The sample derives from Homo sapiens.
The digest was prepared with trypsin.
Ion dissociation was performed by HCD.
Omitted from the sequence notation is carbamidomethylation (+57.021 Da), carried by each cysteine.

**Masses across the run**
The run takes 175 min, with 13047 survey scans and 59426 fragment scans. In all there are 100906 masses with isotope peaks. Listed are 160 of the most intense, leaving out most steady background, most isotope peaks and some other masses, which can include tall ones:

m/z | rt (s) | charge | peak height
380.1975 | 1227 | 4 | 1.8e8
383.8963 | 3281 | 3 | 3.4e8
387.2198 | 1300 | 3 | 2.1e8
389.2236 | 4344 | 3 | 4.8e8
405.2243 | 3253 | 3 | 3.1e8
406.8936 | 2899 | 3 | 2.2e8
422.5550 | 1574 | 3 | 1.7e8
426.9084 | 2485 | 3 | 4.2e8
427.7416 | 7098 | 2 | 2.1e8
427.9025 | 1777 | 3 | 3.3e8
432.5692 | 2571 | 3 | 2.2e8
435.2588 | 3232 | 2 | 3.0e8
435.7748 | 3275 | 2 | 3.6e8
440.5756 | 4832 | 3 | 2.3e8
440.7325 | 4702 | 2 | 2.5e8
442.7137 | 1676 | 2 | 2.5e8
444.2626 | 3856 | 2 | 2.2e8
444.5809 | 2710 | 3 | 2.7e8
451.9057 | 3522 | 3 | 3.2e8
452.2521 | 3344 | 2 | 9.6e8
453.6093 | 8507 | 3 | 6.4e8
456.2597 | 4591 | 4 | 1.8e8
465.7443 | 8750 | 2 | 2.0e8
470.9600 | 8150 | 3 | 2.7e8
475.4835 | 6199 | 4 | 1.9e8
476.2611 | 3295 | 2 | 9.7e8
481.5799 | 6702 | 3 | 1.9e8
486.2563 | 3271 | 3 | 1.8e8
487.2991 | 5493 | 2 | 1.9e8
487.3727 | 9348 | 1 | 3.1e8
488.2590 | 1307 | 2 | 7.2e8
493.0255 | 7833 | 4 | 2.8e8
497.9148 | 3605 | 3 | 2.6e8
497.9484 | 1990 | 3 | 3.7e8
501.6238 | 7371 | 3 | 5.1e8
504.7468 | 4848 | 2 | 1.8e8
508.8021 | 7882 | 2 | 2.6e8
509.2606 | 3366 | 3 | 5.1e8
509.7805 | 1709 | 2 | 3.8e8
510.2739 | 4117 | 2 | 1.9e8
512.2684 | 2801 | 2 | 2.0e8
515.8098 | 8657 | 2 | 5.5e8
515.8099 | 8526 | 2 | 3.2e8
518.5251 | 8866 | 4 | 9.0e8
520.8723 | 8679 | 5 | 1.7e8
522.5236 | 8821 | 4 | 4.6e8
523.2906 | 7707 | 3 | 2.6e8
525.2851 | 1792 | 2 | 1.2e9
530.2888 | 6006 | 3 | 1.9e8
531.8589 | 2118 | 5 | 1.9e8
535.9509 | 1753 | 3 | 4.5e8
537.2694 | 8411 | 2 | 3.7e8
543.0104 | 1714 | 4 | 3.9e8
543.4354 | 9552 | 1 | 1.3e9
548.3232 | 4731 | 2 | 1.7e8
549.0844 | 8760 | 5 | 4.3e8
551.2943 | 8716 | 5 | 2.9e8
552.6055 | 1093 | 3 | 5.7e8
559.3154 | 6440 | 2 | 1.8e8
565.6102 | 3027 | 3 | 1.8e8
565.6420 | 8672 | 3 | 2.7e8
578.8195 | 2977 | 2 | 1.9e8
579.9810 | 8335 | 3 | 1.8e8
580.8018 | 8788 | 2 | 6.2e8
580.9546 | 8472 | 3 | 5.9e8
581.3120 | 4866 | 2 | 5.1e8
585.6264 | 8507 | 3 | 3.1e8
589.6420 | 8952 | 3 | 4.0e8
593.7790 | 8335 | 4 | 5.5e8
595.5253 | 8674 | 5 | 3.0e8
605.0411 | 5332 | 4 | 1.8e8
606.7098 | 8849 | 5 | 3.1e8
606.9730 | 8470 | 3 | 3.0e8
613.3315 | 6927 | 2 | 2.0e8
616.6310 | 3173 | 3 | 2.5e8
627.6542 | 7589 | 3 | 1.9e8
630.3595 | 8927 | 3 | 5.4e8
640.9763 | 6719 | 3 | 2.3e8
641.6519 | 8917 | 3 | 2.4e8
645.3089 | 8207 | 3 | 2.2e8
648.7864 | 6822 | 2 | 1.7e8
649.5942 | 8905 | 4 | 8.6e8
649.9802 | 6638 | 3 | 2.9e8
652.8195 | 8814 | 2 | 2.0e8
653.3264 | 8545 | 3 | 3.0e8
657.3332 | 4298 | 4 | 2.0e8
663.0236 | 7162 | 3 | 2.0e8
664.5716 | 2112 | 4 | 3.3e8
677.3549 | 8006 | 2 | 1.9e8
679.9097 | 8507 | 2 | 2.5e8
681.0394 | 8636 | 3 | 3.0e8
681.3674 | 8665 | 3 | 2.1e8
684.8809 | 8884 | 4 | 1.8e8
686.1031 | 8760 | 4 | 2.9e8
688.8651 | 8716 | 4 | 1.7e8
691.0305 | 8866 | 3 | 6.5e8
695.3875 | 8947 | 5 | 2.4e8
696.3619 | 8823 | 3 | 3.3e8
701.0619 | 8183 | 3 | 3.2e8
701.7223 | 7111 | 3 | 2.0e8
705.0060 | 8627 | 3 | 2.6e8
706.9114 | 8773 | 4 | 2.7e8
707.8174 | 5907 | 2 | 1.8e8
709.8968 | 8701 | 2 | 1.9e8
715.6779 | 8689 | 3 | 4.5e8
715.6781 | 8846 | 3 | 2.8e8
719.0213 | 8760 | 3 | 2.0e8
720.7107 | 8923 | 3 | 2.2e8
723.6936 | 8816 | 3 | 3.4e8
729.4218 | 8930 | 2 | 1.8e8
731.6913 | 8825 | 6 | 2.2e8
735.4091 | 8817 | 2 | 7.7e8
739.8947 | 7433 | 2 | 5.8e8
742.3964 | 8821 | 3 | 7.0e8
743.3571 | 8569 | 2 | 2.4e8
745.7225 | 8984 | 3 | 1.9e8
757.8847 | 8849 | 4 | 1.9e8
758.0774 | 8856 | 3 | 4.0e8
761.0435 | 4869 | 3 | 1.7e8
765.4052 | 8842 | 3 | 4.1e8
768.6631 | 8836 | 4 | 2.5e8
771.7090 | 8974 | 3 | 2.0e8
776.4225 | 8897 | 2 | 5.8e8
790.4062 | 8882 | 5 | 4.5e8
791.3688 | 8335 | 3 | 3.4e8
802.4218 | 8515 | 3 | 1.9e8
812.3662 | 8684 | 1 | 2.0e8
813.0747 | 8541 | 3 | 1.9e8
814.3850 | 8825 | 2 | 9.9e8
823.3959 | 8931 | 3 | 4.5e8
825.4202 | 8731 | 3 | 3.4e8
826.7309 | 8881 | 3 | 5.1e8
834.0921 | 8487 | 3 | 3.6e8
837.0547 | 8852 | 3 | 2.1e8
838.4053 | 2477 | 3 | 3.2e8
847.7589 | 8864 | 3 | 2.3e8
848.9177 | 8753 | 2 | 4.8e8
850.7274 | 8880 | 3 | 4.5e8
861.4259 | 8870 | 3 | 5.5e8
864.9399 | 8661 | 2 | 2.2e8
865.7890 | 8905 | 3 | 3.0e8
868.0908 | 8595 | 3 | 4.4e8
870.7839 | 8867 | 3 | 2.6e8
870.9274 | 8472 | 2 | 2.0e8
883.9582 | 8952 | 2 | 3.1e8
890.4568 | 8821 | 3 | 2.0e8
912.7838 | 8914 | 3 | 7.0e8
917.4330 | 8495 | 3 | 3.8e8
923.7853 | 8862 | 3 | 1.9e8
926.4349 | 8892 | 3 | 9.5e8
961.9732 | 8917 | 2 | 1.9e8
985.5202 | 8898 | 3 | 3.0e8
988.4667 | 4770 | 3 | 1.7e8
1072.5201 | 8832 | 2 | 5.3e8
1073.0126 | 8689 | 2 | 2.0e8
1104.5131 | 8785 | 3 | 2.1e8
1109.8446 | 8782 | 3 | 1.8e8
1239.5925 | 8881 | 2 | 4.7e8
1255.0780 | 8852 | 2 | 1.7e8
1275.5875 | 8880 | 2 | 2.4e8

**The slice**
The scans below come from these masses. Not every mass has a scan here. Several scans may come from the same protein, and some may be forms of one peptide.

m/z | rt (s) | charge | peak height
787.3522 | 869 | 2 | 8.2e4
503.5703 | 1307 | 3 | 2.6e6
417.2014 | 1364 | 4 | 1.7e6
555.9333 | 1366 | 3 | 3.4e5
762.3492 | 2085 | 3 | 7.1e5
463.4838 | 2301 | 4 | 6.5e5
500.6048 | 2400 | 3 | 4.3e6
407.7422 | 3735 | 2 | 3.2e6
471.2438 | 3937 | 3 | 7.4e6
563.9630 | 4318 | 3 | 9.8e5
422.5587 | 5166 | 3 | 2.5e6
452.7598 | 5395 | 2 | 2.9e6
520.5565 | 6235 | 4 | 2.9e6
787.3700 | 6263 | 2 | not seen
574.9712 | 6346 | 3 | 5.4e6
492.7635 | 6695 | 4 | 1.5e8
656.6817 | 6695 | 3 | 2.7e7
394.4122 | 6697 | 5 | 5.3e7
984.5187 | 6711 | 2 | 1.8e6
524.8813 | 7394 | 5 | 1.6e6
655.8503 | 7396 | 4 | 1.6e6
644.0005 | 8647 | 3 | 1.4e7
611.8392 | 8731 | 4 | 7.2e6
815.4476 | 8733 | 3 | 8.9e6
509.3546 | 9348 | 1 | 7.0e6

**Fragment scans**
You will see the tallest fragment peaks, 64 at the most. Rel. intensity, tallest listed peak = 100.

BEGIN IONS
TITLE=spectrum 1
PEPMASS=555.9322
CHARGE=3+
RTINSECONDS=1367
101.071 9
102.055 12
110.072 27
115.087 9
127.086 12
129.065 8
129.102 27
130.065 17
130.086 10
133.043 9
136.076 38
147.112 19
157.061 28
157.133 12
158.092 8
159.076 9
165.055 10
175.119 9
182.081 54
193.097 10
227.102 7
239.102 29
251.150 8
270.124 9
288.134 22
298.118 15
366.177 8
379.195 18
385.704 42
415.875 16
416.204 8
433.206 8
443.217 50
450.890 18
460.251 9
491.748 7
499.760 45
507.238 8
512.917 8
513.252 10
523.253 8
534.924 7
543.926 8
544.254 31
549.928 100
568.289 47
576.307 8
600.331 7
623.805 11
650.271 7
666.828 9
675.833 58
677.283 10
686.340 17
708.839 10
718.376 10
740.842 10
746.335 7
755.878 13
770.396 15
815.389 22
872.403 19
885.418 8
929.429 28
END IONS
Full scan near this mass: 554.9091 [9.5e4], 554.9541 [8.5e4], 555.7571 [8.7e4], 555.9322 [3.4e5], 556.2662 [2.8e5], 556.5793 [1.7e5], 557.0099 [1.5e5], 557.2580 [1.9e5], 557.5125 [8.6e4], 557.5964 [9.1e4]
Peak annotations:
  175.119 y_1+ +R
  770.396 y_7+
  385.704 y_7++
  885.418 y_8+ +N[+0.9840]
  443.217 y_8++
  499.760 y_9++ +I
  568.289 y_10++ +H
  675.833 y_12++ +SQ
  450.890 y_12+++
  512.917 y_13+++ +W
  746.335 b_13++
  158.092 y_1-NH3+
  623.805 y_11-NH3++
  666.828 y_12-H2O++
  298.118 b_2-H2O+
  650.271 b_5-H2O+
  102.055 a_1+
  288.134 a_2+
  549.928 prec-H2O+++
  129.065 internal-GA
  159.076 internal-AS
  251.150 internal-HI
  366.177 internal-HIN[+0.9840]
  101.071 imm. Q
  110.072 imm. H
  513.252 y_13+++ iso1
Rank 1: EWSQHIN[+0.9840]GASHSRR
Assignment confidence: highly likely, 90%
Source protein: Matrin-3 (MATR3, P43243)

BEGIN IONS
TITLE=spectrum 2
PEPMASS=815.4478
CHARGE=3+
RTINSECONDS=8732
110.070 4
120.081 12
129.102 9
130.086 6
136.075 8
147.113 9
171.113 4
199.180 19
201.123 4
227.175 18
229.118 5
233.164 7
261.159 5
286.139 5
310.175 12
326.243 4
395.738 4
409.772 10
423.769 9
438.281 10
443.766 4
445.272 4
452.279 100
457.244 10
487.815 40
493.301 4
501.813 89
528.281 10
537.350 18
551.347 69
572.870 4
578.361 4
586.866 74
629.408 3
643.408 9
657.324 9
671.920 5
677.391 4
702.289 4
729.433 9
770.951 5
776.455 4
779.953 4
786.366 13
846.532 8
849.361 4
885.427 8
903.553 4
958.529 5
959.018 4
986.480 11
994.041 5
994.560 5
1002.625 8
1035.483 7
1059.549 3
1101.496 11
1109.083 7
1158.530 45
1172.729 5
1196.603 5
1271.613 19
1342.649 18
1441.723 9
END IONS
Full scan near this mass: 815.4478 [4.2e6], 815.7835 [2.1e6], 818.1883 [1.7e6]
Peak annotations:
  147.113 y_1+ +K
  310.175 y_2+ +Y
  457.244 y_3+ +F
  528.281 y_4+ +A
  657.324 y_5+ +E
  786.366 y_6+ +E
  885.427 y_7+ +V
  986.480 y_8+ +T
  1158.530 y_10+ +GD
  1271.613 y_11+ +L
  1342.649 y_12+ +A
  1441.723 y_13+ +V
  1059.549 y_19++
  1109.083 y_20++ +V
  227.175 b_2+ +IL
  326.243 b_3+ +V
  846.532 b_7+
  423.769 b_7++
  903.553 b_8+ +G
  452.279 b_8++
  1002.625 b_9+ +V
  501.813 b_9++
  551.347 b_10++ +V
  1172.729 b_11+ +A
  586.866 b_11++
  643.408 b_12++ +L
  671.920 b_13++ +G
  729.433 b_14++ +D
  779.953 b_15++ +T
  958.529 b_18++ +VEE
  129.102 y_1-H2O+
  130.086 y_1-NH3+
  443.766 b_8-NH3++
  493.301 b_9-NH3++
  770.951 b_15-H2O++
  199.180 a_2+
  171.113 internal-VA
  201.123 internal-TV
  229.118 internal-VE
  286.139 internal-LGD
  110.070 imm. H
  120.081 imm. F
  136.075 imm. Y
Rank 1: ILVLRNHGVVALGDTVEEAFYK as its M+1 isotope
Assignment confidence: almost certain, 99%
Source protein: Beta-adducin (ADD2, P35612)

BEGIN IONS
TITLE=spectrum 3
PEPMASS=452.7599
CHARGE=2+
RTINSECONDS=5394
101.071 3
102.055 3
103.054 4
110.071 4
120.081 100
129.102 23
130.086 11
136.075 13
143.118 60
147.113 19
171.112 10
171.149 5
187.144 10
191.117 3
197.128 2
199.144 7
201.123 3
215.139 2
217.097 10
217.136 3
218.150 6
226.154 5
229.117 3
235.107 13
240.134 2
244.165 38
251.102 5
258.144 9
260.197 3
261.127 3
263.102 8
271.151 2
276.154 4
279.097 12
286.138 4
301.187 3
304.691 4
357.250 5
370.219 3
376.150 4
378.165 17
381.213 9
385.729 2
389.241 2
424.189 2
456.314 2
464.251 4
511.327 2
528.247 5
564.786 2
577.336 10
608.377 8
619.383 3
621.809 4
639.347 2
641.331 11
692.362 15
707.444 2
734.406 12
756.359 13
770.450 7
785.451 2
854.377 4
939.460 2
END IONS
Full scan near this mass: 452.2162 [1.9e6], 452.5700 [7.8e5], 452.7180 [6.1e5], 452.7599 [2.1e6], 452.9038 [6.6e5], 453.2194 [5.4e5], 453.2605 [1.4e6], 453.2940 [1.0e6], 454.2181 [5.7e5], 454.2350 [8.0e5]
Peak annotations:
  147.113 y_1+ +K
  244.165 y_2+ +P
  357.250 y_3+ +I
  456.314 y_4+ +V
  619.383 y_5+ +Y
  734.406 y_6+ +D
  171.112 b_2+ +GI
  286.138 b_3+ +D
  129.102 y_1-H2O+
  130.086 y_1-NH3+
  226.154 y_2-H2O+
  143.118 a_2+
  258.144 a_3+
  378.165 internal-DYV
  136.075 imm. Y
Rank 1: GIDYVIPK
Assignment confidence: almost certain, 99%
Source protein: Matrin-3 (MATR3, P43243)

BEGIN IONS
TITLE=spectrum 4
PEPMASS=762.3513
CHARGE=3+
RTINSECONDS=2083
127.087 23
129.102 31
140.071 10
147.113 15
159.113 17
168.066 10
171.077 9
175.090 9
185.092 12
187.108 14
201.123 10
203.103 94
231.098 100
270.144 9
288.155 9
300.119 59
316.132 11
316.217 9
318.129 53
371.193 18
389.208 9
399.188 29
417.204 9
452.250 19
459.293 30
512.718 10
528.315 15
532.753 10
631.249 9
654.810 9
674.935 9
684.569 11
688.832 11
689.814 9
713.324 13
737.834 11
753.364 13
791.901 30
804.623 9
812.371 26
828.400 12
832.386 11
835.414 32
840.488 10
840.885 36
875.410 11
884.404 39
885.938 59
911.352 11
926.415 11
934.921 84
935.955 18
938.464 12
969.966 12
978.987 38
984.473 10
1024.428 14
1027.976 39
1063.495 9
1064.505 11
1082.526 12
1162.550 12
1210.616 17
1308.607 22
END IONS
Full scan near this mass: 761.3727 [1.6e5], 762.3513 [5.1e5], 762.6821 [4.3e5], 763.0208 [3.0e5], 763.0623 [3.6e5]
Peak annotations:
  147.113 y_1+ +K
  459.293 y_4+ +PSK
  938.464 y_8+
  1082.526 y_10+ +GS
  1308.607 y_12+ +PE
  654.810 y_12++
  812.371 y_15++ +PMS
  840.885 y_16++ +G
  884.404 y_17++ +S
  934.921 y_18++ +T
  984.473 y_19++ +V
  1027.976 y_20++ +S
  231.098 b_2+ +TE
  318.129 b_3+ +S
  417.204 b_4+ +V
  129.102 y_1-H2O+
  528.315 y_5-H3PO4+
  840.488 y_8-H3PO4+
  1064.505 y_10-H2O+
  532.753 y_10-H2O++
  689.814 y_13-NH3++
  791.901 y_16-H3PO4++
  832.386 y_16-NH3++
  835.414 y_17-H3PO4++
  875.410 y_17-H2O++
  885.938 y_18-H3PO4++
  926.415 y_18-NH3++
  978.987 y_20-H3PO4++
  300.119 b_3-H2O+
  399.188 b_4-H2O+
  203.103 a_2+
  159.113 internal-SV-CO
  185.092 internal-SP
  187.108 internal-SV
  201.123 internal-VT
  270.144 internal-SVT-H2O
  288.155 internal-SVT
  316.132 internal-PMS
Rank 1: TESVTSGPMSPEGSPSKS[+79.9663]PSKK
Assignment confidence: highly likely, 95%
Source protein: Beta-adducin (ADD2, P35612)

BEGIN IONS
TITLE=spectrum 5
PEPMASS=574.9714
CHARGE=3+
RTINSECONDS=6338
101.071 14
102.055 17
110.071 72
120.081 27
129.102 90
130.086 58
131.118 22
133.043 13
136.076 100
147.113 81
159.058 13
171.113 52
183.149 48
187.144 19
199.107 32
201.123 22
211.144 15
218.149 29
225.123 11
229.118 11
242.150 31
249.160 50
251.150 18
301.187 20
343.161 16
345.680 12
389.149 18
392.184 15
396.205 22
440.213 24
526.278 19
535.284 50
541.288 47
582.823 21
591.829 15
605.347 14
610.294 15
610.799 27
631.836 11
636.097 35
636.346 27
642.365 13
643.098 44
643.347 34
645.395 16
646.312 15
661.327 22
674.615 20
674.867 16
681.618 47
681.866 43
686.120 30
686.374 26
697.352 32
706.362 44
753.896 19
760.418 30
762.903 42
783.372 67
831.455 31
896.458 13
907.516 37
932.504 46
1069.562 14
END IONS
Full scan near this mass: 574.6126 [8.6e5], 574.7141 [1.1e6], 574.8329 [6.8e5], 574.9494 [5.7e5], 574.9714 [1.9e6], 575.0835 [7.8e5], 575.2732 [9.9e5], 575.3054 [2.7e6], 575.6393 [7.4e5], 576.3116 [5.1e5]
Peak annotations:
  147.113 y_1+ +K
  218.149 y_2+ +A
  645.395 y_6+
  760.418 y_7+ +D
  831.455 y_8+ +A
  932.504 y_9+ +T
  1069.562 y_10+ +H
  535.284 y_10++
  591.829 y_11++ +L
  706.362 y_13++ +ND
  762.903 y_14++ +I
  541.288 y_15+++ +P
  199.107 b_2+ +TP
  396.205 b_7++
  129.102 y_1-H2O+
  130.086 y_1-NH3+
  201.123 y_2-NH3+
  526.278 y_10-H2O++
  582.823 y_11-H2O++
  697.352 y_13-H2O++
  753.896 y_14-H2O++
  171.113 a_2+
  343.161 internal-IND
  440.213 internal-PIND
  110.071 imm. H
Rank 1: TPINDLHTADSLNLAK
Assignment confidence: almost certain, 99%
Source protein: Beta-adducin (ADD2, P35612)

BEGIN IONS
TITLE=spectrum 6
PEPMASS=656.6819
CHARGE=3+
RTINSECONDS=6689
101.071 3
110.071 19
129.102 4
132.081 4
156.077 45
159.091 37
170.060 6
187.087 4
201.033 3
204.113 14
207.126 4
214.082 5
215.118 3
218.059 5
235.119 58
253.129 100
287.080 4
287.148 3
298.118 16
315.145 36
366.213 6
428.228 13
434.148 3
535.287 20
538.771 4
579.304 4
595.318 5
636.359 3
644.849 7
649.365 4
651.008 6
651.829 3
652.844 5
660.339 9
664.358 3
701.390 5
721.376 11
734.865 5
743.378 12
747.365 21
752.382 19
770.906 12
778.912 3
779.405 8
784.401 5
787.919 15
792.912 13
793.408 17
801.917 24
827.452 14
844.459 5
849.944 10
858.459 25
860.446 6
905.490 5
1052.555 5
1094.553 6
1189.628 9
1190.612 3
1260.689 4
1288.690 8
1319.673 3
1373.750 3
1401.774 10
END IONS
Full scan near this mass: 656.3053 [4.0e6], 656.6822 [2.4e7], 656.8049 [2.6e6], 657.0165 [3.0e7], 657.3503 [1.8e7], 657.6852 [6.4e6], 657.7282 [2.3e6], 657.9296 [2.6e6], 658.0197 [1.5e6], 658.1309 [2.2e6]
Peak annotations:
  156.077 y_1+ +H
  253.129 y_2+ +P
  366.213 y_3+ +L
  649.365 y_6+ +PSV
  652.844 y_12++
  721.376 y_13++ +H
  770.906 y_14++ +V
  827.452 y_15++ +I
  315.145 b_2+ +WQ
  428.228 b_3+ +I
  664.358 b_5+ +VH
  1319.673 b_11+
  660.339 b_11++
  752.382 b_13++ +PS
  801.917 b_14++ +V
  858.459 b_15++ +L
  235.119 y_2-H2O+
  298.118 b_2-NH3+
  793.408 b_6-H2O+
  651.829 b_11-NH3++
  743.378 b_13-H2O++
  792.912 b_14-H2O++
  849.944 b_15-NH3++
  287.148 a_2+
  636.359 a_5+
  651.008 prec-NH3+++
  101.071 imm. Q
  110.071 imm. H
  159.091 imm. W
Rank 1: WQIVHFHRSGAPSVLPH
Assignment confidence: almost certain, 99%
Source protein: Calcium/calmodulin-dependent protein kinase type II subunit alpha (CAMK2A, Q9UQM7)

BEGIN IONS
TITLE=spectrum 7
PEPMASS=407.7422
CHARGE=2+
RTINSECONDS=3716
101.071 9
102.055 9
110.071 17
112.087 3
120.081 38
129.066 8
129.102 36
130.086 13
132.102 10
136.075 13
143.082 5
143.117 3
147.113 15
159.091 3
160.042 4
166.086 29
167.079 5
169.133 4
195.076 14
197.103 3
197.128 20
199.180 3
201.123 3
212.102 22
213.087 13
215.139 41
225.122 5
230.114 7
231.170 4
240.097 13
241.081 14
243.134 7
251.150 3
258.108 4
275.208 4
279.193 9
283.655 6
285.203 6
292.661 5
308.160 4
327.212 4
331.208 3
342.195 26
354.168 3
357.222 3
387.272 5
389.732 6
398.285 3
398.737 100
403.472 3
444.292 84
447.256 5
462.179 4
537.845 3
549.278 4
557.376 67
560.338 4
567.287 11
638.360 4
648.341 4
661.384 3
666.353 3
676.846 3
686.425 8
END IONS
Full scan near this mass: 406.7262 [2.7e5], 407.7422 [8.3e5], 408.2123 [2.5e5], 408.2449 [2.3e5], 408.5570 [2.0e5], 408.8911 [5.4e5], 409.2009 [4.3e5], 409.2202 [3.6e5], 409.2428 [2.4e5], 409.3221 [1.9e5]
Peak annotations:
  132.102 y_1+ +I
  231.170 y_2+ +V
  387.272 y_3+ +R
  444.292 y_4+ +G
  557.376 y_5+ +L
  279.193 y_5++
  686.425 y_6+ +E
  258.108 b_2+ +QE
  292.661 b_5++ +LGR
  342.195 b_6++ +V
  240.097 b_2-H2O+
  241.081 b_2-NH3+
  354.168 b_3-NH3+
  567.287 b_5-NH3+
  283.655 b_5-H2O++
  666.353 b_6-NH3+
  101.071 a_1+
  230.114 a_2+
  398.737 prec-H2O++
  215.139 internal-EL-CO
  225.122 internal-EL-H2O
  243.134 internal-EL
  327.212 internal-LGR
  102.055 imm. E
  112.087 imm. R-NH3
Rank 1: QELGRVI
Assignment confidence: almost certain, 99%
Source protein: Matrin-3 (MATR3, P43243)

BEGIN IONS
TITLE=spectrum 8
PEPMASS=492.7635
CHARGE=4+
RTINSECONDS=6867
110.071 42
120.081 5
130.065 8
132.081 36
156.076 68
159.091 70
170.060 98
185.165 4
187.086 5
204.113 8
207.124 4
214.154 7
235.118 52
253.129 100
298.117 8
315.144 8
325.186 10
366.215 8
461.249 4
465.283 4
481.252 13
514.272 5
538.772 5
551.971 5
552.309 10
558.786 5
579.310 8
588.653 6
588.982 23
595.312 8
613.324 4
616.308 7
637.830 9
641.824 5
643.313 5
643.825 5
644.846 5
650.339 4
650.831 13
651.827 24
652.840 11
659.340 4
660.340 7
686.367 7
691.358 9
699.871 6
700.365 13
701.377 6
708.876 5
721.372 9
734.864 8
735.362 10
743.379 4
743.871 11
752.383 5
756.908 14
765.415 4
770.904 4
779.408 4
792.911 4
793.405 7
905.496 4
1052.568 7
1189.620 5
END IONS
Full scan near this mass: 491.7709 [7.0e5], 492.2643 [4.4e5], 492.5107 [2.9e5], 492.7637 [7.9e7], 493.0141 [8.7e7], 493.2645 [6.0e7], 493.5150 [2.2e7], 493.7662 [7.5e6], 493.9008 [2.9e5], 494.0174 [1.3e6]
The same neutral mass as scan 6, at another charge, but 3 min later. The peaks in common include scan 6's b_11++, b_13++, y_1+, y_2+, y_3+, y_12++, y_13++ and y_14++.
Peak annotations:
  156.076 y_1+ +H
  253.129 y_2+ +P
  366.215 y_3+ +L
  465.283 y_4+ +V
  552.309 y_5+ +S
  325.186 y_6++ +P
  579.310 y_11++
  652.840 y_12++ +F
  721.372 y_13++ +H
  481.252 y_13+++
  770.904 y_14++ +V
  514.272 y_14+++
  551.971 y_15+++ +I
  315.144 b_2+ +WQ
  660.340 b_11++
  708.876 b_12++ +P
  752.383 b_13++ +S
  235.118 y_2-H2O+
  298.117 b_2-NH3+
  793.405 b_6-H2O+
  616.308 b_10-NH3++
  651.827 b_11-NH3++
  699.871 b_12-H2O++
  700.365 b_12-NH3++
  743.379 b_13-H2O++
  743.871 b_13-NH3++
  792.911 b_14-H2O++
  110.071 imm. H
  120.081 imm. F
  159.091 imm. W
Rank 1: WQIVHFHRSGAPSVLPH
Assignment confidence: almost certain, 99%
Source protein: Calcium/calmodulin-dependent protein kinase type II subunit alpha (CAMK2A, Q9UQM7)

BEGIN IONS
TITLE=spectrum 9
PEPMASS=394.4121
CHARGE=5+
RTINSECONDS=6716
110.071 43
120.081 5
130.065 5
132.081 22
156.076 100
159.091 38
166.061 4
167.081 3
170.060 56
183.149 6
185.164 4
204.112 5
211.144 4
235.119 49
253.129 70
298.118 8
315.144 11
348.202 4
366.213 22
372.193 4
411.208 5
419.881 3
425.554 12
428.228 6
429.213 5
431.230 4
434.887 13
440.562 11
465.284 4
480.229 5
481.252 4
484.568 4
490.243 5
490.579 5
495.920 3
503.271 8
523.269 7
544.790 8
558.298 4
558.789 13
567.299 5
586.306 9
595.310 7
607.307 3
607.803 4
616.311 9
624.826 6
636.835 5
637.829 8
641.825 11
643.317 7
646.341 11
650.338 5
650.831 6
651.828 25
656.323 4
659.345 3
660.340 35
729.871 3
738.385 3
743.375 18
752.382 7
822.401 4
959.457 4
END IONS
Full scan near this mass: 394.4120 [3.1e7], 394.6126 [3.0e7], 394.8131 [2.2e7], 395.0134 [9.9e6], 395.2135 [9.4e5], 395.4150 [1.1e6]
The same neutral mass as scan 6, in a different charge state and at about the same time. Recurring here: scan 6's b_2+, b_3+, b_11++, b_13++, y_1+, y_2+ and y_3+.
Peak annotations:
  156.076 y_1+ +H
  253.129 y_2+ +P
  366.213 y_3+ +L
  465.284 y_4+ +V
  481.252 y_13+++
  315.144 b_2+ +WQ
  428.228 b_3+ +I
  624.826 b_10++
  660.340 b_11++ +A
  440.562 b_11+++
  752.382 b_13++ +PS
  235.119 y_2-H2O+
  348.202 y_3-H2O+
  298.118 b_2-NH3+
  646.341 b_5-H2O+
  616.311 b_10-NH3++
  651.828 b_11-NH3++
  743.375 b_13-H2O++
  183.149 internal-LP-CO
  211.144 internal-LP
  110.071 imm. H
  120.081 imm. F
  159.091 imm. W
Rank 1: WQIVHFHRSGAPSVLPH
Assignment confidence: almost certain, 99%
Source protein: Calcium/calmodulin-dependent protein kinase type II subunit alpha (CAMK2A, Q9UQM7)

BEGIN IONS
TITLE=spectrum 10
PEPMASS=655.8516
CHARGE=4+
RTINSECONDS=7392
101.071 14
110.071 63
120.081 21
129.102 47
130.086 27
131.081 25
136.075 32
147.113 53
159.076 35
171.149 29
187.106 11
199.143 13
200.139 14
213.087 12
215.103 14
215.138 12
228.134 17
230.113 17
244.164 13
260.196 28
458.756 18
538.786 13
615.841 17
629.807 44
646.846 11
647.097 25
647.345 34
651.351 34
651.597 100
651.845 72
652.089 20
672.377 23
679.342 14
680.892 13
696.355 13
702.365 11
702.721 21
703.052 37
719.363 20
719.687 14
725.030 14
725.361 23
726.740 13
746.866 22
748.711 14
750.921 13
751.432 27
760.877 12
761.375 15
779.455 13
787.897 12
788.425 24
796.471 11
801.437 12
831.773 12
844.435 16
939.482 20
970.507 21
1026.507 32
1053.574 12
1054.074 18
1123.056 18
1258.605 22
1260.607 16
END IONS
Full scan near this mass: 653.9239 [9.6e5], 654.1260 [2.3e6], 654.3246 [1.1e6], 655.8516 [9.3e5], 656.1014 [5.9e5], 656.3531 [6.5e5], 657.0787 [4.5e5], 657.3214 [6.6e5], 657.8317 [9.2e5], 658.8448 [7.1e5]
Peak annotations:
  147.113 y_1+ +K
  260.196 y_2+ +L
  939.482 y_9+
  1026.507 y_10+ +S
  1260.607 y_12+ +PH
  787.897 y_15++ +SNL
  844.435 y_16++ +L
  788.425 y_22+++
  796.471 b_7+
  680.892 b_12++
  129.102 y_1-H2O+
  130.086 y_1-NH3+
  702.365 y_7-NH3+
  779.455 b_7-NH3+
  458.756 b_8-NH3++
  615.841 b_11-NH3++
  672.377 b_12-NH3++
  1123.056 b_21-NH3++
  101.071 a_1+
  230.113 a_2+
  651.351 prec-H2O++++
  651.597 prec-NH3++++
  131.081 internal-SA-CO
  159.076 internal-SA
  200.139 internal-NL-CO
  228.134 internal-NL
  110.071 imm. H
  136.075 imm. Y
  651.845 prec-NH3++++ iso1
Rank 1: QELGRVIHLSNLPHSGYSDSAVLK
Assignment confidence: highly likely, 90%
Source protein: Matrin-3 (MATR3, P43243)

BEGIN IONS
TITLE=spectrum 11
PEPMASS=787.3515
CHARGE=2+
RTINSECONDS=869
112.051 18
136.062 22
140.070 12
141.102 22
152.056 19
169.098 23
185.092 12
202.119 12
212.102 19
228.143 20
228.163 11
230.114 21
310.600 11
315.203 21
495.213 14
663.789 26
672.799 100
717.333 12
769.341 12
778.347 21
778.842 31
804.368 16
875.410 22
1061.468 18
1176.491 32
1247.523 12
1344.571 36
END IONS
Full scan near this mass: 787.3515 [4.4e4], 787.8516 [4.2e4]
Peak annotations:
  315.203 y_3+ +PAK
  717.333 y_7+
  804.368 y_8+ +S
  875.410 y_9+ +A
  1061.468 y_11+ +GE
  1176.491 y_12+ +D
  1247.523 y_13+ +A
  1344.571 y_14+ +P
  672.799 y_14++
  230.114 b_2+ +QT
  663.789 y_14-H2O++
  212.102 b_2-H2O+
  495.213 b_5-H2O+
  202.119 a_2+
  778.347 prec-H2O++
  778.842 prec-NH3++
  141.102 internal-PA-CO
  169.098 internal-PA
Rank 1: QTPADGEASGESEPAK
Assignment confidence: almost certain, 99%
Source protein: Solute carrier family 12 member 2 (SLC12A2, P55011)

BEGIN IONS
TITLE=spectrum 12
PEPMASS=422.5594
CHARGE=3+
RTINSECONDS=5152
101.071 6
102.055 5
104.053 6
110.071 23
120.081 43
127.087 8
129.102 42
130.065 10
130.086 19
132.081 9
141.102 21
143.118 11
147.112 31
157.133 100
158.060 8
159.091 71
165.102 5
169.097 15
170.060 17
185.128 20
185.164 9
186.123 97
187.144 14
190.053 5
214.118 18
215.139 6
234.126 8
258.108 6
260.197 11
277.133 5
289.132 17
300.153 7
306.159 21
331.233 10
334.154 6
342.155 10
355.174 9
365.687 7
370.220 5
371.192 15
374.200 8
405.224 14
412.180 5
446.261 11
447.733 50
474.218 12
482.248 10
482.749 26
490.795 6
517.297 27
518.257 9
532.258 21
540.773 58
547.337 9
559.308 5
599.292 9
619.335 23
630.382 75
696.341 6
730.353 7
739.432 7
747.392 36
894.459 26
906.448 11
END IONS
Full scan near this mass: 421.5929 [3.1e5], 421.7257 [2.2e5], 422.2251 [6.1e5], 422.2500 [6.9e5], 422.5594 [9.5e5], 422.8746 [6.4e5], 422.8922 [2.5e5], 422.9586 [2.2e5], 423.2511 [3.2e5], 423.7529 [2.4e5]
Peak annotations:
  147.112 y_1+ +K
  619.335 y_5+
  747.392 y_6+ +Q
  374.200 y_6++
  894.459 y_7+ +F
  447.733 y_7++
  540.773 y_8++ +W
  185.128 b_2+ +AL
  129.102 y_1-H2O+
  130.086 y_1-NH3+
  365.687 y_6-NH3++
  532.258 y_8-NH3++
  157.133 a_2+
  306.159 internal-WF-CO
  334.154 internal-WF
  101.071 imm. Q
  120.081 imm. F
  159.091 imm. W
Rank 1: ALWFQGRCVK as its M+1 isotope
Assignment confidence: almost certain, 99%
Source protein: Matrin-3 (MATR3, P43243)

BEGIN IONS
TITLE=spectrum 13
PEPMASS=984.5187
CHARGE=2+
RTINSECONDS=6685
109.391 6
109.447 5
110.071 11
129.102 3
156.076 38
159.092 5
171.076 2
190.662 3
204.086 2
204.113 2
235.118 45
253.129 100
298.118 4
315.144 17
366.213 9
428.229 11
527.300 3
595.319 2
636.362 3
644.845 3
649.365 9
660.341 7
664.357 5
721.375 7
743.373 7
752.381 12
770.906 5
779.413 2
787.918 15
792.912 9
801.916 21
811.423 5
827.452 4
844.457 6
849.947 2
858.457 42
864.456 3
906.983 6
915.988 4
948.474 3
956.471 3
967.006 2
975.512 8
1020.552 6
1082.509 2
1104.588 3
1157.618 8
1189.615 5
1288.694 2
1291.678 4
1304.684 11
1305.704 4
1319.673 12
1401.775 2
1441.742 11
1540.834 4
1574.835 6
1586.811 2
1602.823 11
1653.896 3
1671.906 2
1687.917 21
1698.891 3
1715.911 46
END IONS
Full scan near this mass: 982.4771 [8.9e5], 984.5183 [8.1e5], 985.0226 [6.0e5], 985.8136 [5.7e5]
Same neutral mass as scan 6, at another charge and at about the same time. Shared peaks include scan 6's b_15++, y_1+, y_2+, y_3+, y_6+, y_13++, y_14++ and y_15++.
Peak annotations:
  156.076 y_1+ +H
  253.129 y_2+ +P
  366.213 y_3+ +L
  649.365 y_6+ +PSV
  864.456 y_9+ +SGA
  1020.552 y_10+ +R
  1157.618 y_11+ +H
  1304.684 y_12+ +F
  1441.742 y_13+ +H
  721.375 y_13++
  770.906 y_14++ +V
  1653.896 y_15+ +I
  827.452 y_15++
  315.144 b_2+ +WQ
  428.229 b_3+ +I
  527.300 b_4+ +V
  664.357 b_5+ +H
  811.423 b_6+ +F
  948.474 b_7+ +H
  1104.588 b_8+ +R
  1319.673 b_11+ +SGA
  660.341 b_11++
  752.381 b_13++ +PS
  1602.823 b_14+ +V
  801.916 b_14++
  1715.911 b_15+ +L
  858.457 b_15++
  906.983 b_16++ +P
  235.118 y_2-H2O+
  298.118 b_2-NH3+
  743.373 b_13-H2O++
  792.912 b_14-H2O++
  1698.891 b_15-NH3+
  849.947 b_15-NH3++
  636.362 a_5+
  1291.678 a_11+
  1574.835 a_14+
  1687.917 a_15+
  975.512 prec-H2O++
  110.071 imm. H
  159.092 imm. W
Rank 1: WQIVHFHRSGAPSVLPH
Assignment confidence: almost certain, 99%
Source protein: Calcium/calmodulin-dependent protein kinase type II subunit alpha (CAMK2A, Q9UQM7)

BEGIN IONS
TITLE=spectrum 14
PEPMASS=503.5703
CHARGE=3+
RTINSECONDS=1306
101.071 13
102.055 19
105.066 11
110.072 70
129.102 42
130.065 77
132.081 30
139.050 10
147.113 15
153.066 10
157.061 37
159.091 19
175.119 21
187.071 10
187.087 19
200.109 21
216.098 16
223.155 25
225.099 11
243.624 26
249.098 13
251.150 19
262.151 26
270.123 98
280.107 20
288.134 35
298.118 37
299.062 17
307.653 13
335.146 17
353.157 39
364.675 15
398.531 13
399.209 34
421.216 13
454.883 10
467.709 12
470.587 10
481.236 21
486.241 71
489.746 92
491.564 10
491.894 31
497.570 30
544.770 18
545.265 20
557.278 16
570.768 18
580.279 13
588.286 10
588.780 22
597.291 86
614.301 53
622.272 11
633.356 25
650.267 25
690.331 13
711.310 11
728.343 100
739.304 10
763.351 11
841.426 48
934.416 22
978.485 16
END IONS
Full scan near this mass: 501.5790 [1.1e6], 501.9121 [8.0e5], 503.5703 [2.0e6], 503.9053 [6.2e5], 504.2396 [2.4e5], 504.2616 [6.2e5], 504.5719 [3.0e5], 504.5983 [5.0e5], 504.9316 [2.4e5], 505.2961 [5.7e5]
Relative to scan 1, this peptide measures about 157.09 Da lighter. The peaks in common include that scan's y_1+. Moved by the same mass, divided by the ion's charge: scan 1's y_8+ to 728.343 (y_7+ here), y_8++ to 364.675 (y_7++ here), y_9++ to 421.216 (y_8++ here), y_10++ to 489.746 (y_9++ here), y_12++ to 597.291 (y_11++ here).
Peak annotations:
  175.119 y_1+ +R
  262.151 y_2+ +S
  399.209 y_3+ +H
  200.109 y_3++
  486.241 y_4+ +S
  243.624 y_4++
  557.278 y_5+ +A
  614.301 y_6+ +G
  307.653 y_6++
  728.343 y_7+ +N
  364.675 y_7++
  841.426 y_8+ +I
  421.216 y_8++
  978.485 y_9+ +H
  489.746 y_9++
  597.291 y_11++ +SQ
  398.531 y_11+++
  690.331 y_12++ +W
  711.310 y_7-NH3+
  481.236 y_9-NH3++
  544.770 y_10-H2O++
  545.265 y_10-NH3++
  588.286 y_11-H2O++
  588.780 y_11-NH3++
  298.118 b_2-H2O+
  650.267 b_5-H2O+
  763.351 b_6-H2O+
  934.416 b_8-H2O+
  467.709 b_8-H2O++
  102.055 a_1+
  288.134 a_2+
  497.570 prec-H2O+++
  216.098 internal-SQ
  223.155 internal-HI-CO
  225.099 internal-SH
  251.150 internal-HI
  335.146 internal-SQH-H2O
  353.157 internal-SQH
  101.071 imm. Q
  110.072 imm. H
  159.091 imm. W
Rank 1: EWSQHINGASHSR
Assignment confidence: almost certain, 99%
Source protein: Matrin-3 (MATR3, P43243)

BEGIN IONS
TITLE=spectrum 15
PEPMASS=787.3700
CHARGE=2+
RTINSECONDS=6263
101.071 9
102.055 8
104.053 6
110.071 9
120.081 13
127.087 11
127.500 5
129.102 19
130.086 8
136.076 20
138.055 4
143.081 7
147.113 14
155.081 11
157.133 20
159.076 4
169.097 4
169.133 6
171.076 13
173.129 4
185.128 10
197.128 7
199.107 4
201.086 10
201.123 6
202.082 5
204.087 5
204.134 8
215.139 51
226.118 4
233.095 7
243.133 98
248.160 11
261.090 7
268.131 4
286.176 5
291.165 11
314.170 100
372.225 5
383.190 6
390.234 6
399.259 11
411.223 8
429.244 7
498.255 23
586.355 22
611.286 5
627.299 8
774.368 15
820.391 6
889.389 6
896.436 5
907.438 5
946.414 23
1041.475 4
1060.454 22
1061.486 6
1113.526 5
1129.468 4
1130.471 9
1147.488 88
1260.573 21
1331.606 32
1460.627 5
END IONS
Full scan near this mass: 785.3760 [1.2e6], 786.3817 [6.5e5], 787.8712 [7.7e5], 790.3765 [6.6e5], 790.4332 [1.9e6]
Peak annotations:
  147.113 y_1+ +K
  248.160 y_2+ +T
  411.223 y_3+ +Y
  498.255 y_4+ +S
  627.299 y_5+ +E
  774.368 y_6+ +F
  889.389 y_7+ +D
  946.414 y_8+ +G
  1060.454 y_9+ +N
  1147.488 y_10+ +S
  1260.573 y_11+ +I
  1331.606 y_12+ +A
  243.133 b_2+ +IE
  314.170 b_3+ +A
  129.102 y_1-H2O+
  130.086 y_1-NH3+
  1129.468 y_10-H2O+
  1130.471 y_10-NH3+
  215.139 a_2+
  286.176 a_3+
  157.133 internal-AI-CO
  173.129 internal-IS-CO
  185.128 internal-AI
  201.086 internal-EA
  201.123 internal-IS
  202.082 internal-SN
  102.055 imm. E
  120.081 imm. F
  136.076 imm. Y
Rank 1: IEAISNGDFESYTK
Assignment confidence: almost certain, 99%
Source protein: Calcium/calmodulin-dependent protein kinase type II subunit alpha (CAMK2A, Q9UQM7)

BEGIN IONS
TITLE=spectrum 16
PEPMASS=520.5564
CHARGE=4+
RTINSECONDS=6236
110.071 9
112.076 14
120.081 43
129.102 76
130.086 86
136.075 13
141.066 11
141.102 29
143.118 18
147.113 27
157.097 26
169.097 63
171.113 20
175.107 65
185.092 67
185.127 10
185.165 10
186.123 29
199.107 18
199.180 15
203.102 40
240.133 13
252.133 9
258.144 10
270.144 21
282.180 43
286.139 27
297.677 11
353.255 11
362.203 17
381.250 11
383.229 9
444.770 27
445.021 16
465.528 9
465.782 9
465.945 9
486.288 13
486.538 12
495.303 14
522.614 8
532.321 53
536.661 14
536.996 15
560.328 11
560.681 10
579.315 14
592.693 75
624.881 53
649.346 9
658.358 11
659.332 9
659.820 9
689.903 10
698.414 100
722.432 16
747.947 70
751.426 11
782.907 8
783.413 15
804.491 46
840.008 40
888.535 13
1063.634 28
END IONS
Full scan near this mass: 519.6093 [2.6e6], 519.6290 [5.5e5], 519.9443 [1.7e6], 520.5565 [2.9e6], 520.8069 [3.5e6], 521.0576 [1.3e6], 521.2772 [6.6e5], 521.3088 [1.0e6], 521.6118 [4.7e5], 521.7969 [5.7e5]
Peak annotations:
  147.113 y_1+ +K
  362.203 y_3+ +SQ
  1063.634 y_9+
  532.321 y_9++
  624.881 y_11++ +GK
  698.414 y_12++ +F
  465.945 y_12+++
  747.947 y_13++ +V
  804.491 y_14++ +L
  536.661 y_14+++
  840.008 y_15++ +A
  888.535 y_16++ +P
  592.693 y_16+++
  444.770 y_16++++
  203.102 b_2+ +TT
  129.102 y_1-H2O+
  130.086 y_1-NH3+
  258.144 y_2-NH3+
  689.903 y_12-NH3++
  185.092 b_2-H2O+
  286.139 b_3-H2O+
  175.107 a_2+
  141.102 internal-PA-CO
  169.097 internal-PA
  171.113 internal-TP-CO
  185.127 internal-AL
  186.123 internal-GK
  199.107 internal-TP
  252.133 internal-TPA-H2O
  270.144 internal-TPA
  282.180 internal-PAL
  381.250 internal-PALV
  383.229 internal-TPAL
  110.071 imm. H
  120.081 imm. F
  445.021 y_16++++ iso1
  536.996 y_14+++ iso1
Rank 1: TTTPALVFGKPVRVHLSQK
Assignment confidence: almost certain, 99%
Source protein: Matrin-3 (MATR3, P43243)

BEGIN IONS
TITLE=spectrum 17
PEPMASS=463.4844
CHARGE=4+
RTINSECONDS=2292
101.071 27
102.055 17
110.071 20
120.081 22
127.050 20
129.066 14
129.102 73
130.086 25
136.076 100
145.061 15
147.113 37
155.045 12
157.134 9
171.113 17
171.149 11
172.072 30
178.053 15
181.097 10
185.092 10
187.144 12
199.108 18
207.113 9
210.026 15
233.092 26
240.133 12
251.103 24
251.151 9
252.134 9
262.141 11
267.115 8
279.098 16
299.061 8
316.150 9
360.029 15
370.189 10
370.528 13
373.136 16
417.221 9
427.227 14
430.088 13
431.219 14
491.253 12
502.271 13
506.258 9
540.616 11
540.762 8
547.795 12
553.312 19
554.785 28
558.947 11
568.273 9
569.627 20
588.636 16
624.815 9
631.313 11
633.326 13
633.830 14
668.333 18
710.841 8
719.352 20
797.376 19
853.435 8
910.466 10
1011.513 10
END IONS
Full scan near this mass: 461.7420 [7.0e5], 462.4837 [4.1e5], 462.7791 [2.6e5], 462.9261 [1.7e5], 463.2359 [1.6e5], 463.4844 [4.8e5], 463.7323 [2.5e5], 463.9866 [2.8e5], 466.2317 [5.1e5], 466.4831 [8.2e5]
Peak annotations:
  147.113 y_1+ +K
  853.435 y_7+
  427.227 y_7++
  491.253 y_8++ +Q
  547.795 y_9++ +L
  633.326 y_11++ +GN
  719.352 y_13++ +GN[+0.9840]
  172.072 b_2+ +GN
  129.102 y_1-H2O+
  130.086 y_1-NH3+
  624.815 y_11-NH3++
  710.841 y_13-NH3++
  155.045 b_2-NH3+
  101.071 imm. Q
  110.071 imm. H
  633.830 y_11++ iso1
Rank 1: GNLGAGN[+0.9840]GNLQGPRHMQK as its M+1 isotope
Assignment confidence: highly likely, 85%
Could also be: other, less likely, 15%
Source protein: Matrin-3 (MATR3, P43243)

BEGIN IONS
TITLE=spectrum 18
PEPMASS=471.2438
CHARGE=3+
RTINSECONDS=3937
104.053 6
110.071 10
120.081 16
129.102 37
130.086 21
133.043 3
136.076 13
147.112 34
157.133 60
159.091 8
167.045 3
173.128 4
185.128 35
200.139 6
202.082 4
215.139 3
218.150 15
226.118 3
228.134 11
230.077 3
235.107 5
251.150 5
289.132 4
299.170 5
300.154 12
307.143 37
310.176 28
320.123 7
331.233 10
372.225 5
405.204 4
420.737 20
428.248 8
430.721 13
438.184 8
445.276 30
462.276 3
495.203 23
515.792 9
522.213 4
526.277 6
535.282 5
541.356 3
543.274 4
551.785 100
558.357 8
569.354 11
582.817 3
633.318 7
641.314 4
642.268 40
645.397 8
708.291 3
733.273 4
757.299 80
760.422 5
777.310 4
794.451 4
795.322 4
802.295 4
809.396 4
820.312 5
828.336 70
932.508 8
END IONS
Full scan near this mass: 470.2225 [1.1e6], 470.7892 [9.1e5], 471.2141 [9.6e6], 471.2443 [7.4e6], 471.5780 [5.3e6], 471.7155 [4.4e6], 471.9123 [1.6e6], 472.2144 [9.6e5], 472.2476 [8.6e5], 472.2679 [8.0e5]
Relative to scan 5, the neutral mass is about 311.18 Da lighter. Recurring here: that scan's y_1+, y_2+, y_6+, y_7+, y_9+ and y_10++.
Peak annotations:
  147.112 y_1+ +K
  218.150 y_2+ +A
  331.233 y_3+ +L
  445.276 y_4+ +N
  558.357 y_5+ +L
  645.397 y_6+ +S
  760.422 y_7+ +D
  932.508 y_9+ +TA
  535.282 y_10++ +H
  230.077 b_2+ +ND
  633.318 b_12++
  129.102 y_1-H2O+
  130.086 y_1-NH3+
  200.139 y_2-H2O+
  428.248 y_4-NH3+
  526.277 y_10-H2O++
  582.817 y_11-H2O++
  202.082 a_2+
  110.071 imm. H
Rank 1: NDLHTADSLNLAK
Assignment confidence: almost certain, 99%
Source protein: Beta-adducin (ADD2, P35612)

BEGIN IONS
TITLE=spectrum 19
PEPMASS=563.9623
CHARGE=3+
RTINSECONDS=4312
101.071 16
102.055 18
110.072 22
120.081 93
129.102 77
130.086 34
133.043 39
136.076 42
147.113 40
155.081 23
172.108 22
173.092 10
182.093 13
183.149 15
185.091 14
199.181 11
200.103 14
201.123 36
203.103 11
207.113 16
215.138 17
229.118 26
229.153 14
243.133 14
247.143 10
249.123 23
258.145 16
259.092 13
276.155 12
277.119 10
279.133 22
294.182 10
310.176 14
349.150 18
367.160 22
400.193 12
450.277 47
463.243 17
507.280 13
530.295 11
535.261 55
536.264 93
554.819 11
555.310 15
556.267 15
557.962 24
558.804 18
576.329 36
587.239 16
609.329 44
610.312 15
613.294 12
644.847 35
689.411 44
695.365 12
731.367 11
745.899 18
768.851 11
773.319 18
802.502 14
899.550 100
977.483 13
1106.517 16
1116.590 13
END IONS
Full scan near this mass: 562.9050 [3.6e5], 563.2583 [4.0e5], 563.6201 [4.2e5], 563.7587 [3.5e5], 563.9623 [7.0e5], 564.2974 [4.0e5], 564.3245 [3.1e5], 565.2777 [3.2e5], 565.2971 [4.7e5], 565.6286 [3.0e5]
Peak annotations:
  147.113 y_1+ +K
  463.243 y_3+ +RC
  576.329 y_4+ +I
  689.411 y_5+ +L
  802.502 y_6+ +L
  899.550 y_7+ +P
  450.277 y_7++
  530.295 y_8++ +C
  1116.590 y_9+ +G
  558.804 y_9++
  609.329 y_10++ +T
  644.847 y_11++ +A
  695.365 y_12++ +T
  745.899 y_13++ +T
  200.103 b_2+ +QA
  129.102 y_1-H2O+
  130.086 y_1-NH3+
  182.093 b_2-H2O+
  556.267 b_6-H2O+
  613.294 b_7-H2O+
  773.319 b_8-H2O+
  101.071 a_1+
  172.108 a_2+
  557.962 prec-H2O+++
  133.043 imm. C(cam)
Rank 1: QATTATGCPLLIRCK
Assignment confidence: almost certain, 99%
Source protein: Phosphatidylinositol-3-phosphate phosphatase MTMR7 (MTMR7, Q9Y216)

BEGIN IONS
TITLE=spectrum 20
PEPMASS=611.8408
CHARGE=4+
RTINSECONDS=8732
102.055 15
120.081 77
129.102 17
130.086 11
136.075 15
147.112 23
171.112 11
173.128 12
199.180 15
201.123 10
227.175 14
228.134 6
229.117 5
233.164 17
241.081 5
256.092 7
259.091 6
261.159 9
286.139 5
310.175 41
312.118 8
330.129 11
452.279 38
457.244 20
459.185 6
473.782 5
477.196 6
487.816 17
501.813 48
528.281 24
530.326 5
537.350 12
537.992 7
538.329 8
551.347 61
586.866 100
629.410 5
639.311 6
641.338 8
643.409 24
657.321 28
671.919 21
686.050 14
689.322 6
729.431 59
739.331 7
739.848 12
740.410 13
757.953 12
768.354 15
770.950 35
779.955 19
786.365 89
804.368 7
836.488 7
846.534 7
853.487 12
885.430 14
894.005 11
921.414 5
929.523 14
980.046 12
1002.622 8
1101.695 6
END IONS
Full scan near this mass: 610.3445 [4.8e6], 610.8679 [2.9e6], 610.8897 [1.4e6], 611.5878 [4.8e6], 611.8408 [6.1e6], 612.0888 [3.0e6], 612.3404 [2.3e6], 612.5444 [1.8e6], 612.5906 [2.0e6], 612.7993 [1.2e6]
Peak annotations:
  147.112 y_1+ +K
  310.175 y_2+ +Y
  457.244 y_3+ +F
  528.281 y_4+ +A
  657.321 y_5+ +E
  786.365 y_6+ +E
  885.430 y_7+ +V
  227.175 b_2+ +IL
  846.534 b_7+
  452.279 b_8++ +G
  1002.622 b_9+ +V
  501.813 b_9++
  1101.695 b_10+ +V
  551.347 b_10++
  586.866 b_11++ +A
  643.409 b_12++ +L
  671.919 b_13++ +G
  729.431 b_14++ +D
  779.955 b_15++ +T
  894.005 b_17++ +VE
  129.102 y_1-H2O+
  130.086 y_1-NH3+
  639.311 y_5-H2O+
  768.354 y_6-H2O+
  770.950 b_15-H2O++
  199.180 a_2+
  171.112 internal-VA
  173.128 internal-TV-CO
  201.123 internal-TV
  229.117 internal-VE
  241.081 internal-EE-H2O
  259.091 internal-EE
  286.139 internal-LGD
  312.118 internal-EEA-H2O
  330.129 internal-EEA
  477.196 internal-EEAF
  102.055 imm. E
  120.081 imm. F
  136.075 imm. Y
Rank 1: ILVLRNHGVVALGDTVEEAFYK as its M+1 isotope
Assignment confidence: almost certain, 99%
Source protein: Beta-adducin (ADD2, P35612)

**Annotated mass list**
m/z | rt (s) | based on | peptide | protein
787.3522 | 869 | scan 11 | QTPADGEASGESEPAK | SLC12A2
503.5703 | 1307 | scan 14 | EWSQHINGASHSR | MATR3
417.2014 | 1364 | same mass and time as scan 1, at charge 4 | EWSQHIN[+0.9840]GASHSRR | MATR3
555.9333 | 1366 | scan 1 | EWSQHIN[+0.9840]GASHSRR | MATR3
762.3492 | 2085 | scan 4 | TESVTSGPMSPEGSPSKS[+79.9663]PSKK | ADD2
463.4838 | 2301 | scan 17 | GNLGAGN[+0.9840]GNLQGPRHMQK as its M+1 isotope | MATR3
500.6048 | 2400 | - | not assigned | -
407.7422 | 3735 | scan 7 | QELGRVI | MATR3
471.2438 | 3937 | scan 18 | NDLHTADSLNLAK | ADD2
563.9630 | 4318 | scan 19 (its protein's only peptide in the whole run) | QATTATGCPLLIRCK | MTMR7 (rests on one peptide)
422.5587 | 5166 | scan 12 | ALWFQGRCVK as its M+1 isotope | MATR3
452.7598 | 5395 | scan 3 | GIDYVIPK | MATR3
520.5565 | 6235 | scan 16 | TTTPALVFGKPVRVHLSQK | MATR3
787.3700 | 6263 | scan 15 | IEAISNGDFESYTK | CAMK2A
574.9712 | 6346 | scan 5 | TPINDLHTADSLNLAK | ADD2
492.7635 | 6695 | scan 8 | WQIVHFHRSGAPSVLPH | CAMK2A
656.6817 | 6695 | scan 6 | WQIVHFHRSGAPSVLPH | CAMK2A
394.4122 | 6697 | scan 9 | WQIVHFHRSGAPSVLPH | CAMK2A
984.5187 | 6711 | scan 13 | WQIVHFHRSGAPSVLPH | CAMK2A
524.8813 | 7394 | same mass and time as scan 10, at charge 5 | QELGRVIHLSNLPHSGYSDSAVLK | MATR3
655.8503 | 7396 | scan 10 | QELGRVIHLSNLPHSGYSDSAVLK | MATR3
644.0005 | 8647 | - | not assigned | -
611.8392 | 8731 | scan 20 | ILVLRNHGVVALGDTVEEAFYK as its M+1 isotope | ADD2
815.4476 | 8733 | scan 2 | ILVLRNHGVVALGDTVEEAFYK as its M+1 isotope | ADD2
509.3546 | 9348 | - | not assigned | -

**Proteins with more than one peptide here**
- Scans 1, 3, 7, 10, 12, 14, 16 and 17: 8 peptides of Matrin-3 (MATR3, P43243). These scans cover residues 305-318, 374-391, 455-473, 492-515, 556-565 and 791-798 of its 847 residues.
- Scans 2, 4, 5, 18 and 20: 4 peptides of Beta-adducin (ADD2, P35612). These scans cover residues 113-128, 284-305 and 684-705 of its 726 residues.
- Scans 6, 8, 9, 13 and 15: 2 peptides of Calcium/calmodulin-dependent protein kinase type II subunit alpha (CAMK2A, Q9UQM7). These scans cover residues 358-371 and 462-478 of its 478 residues.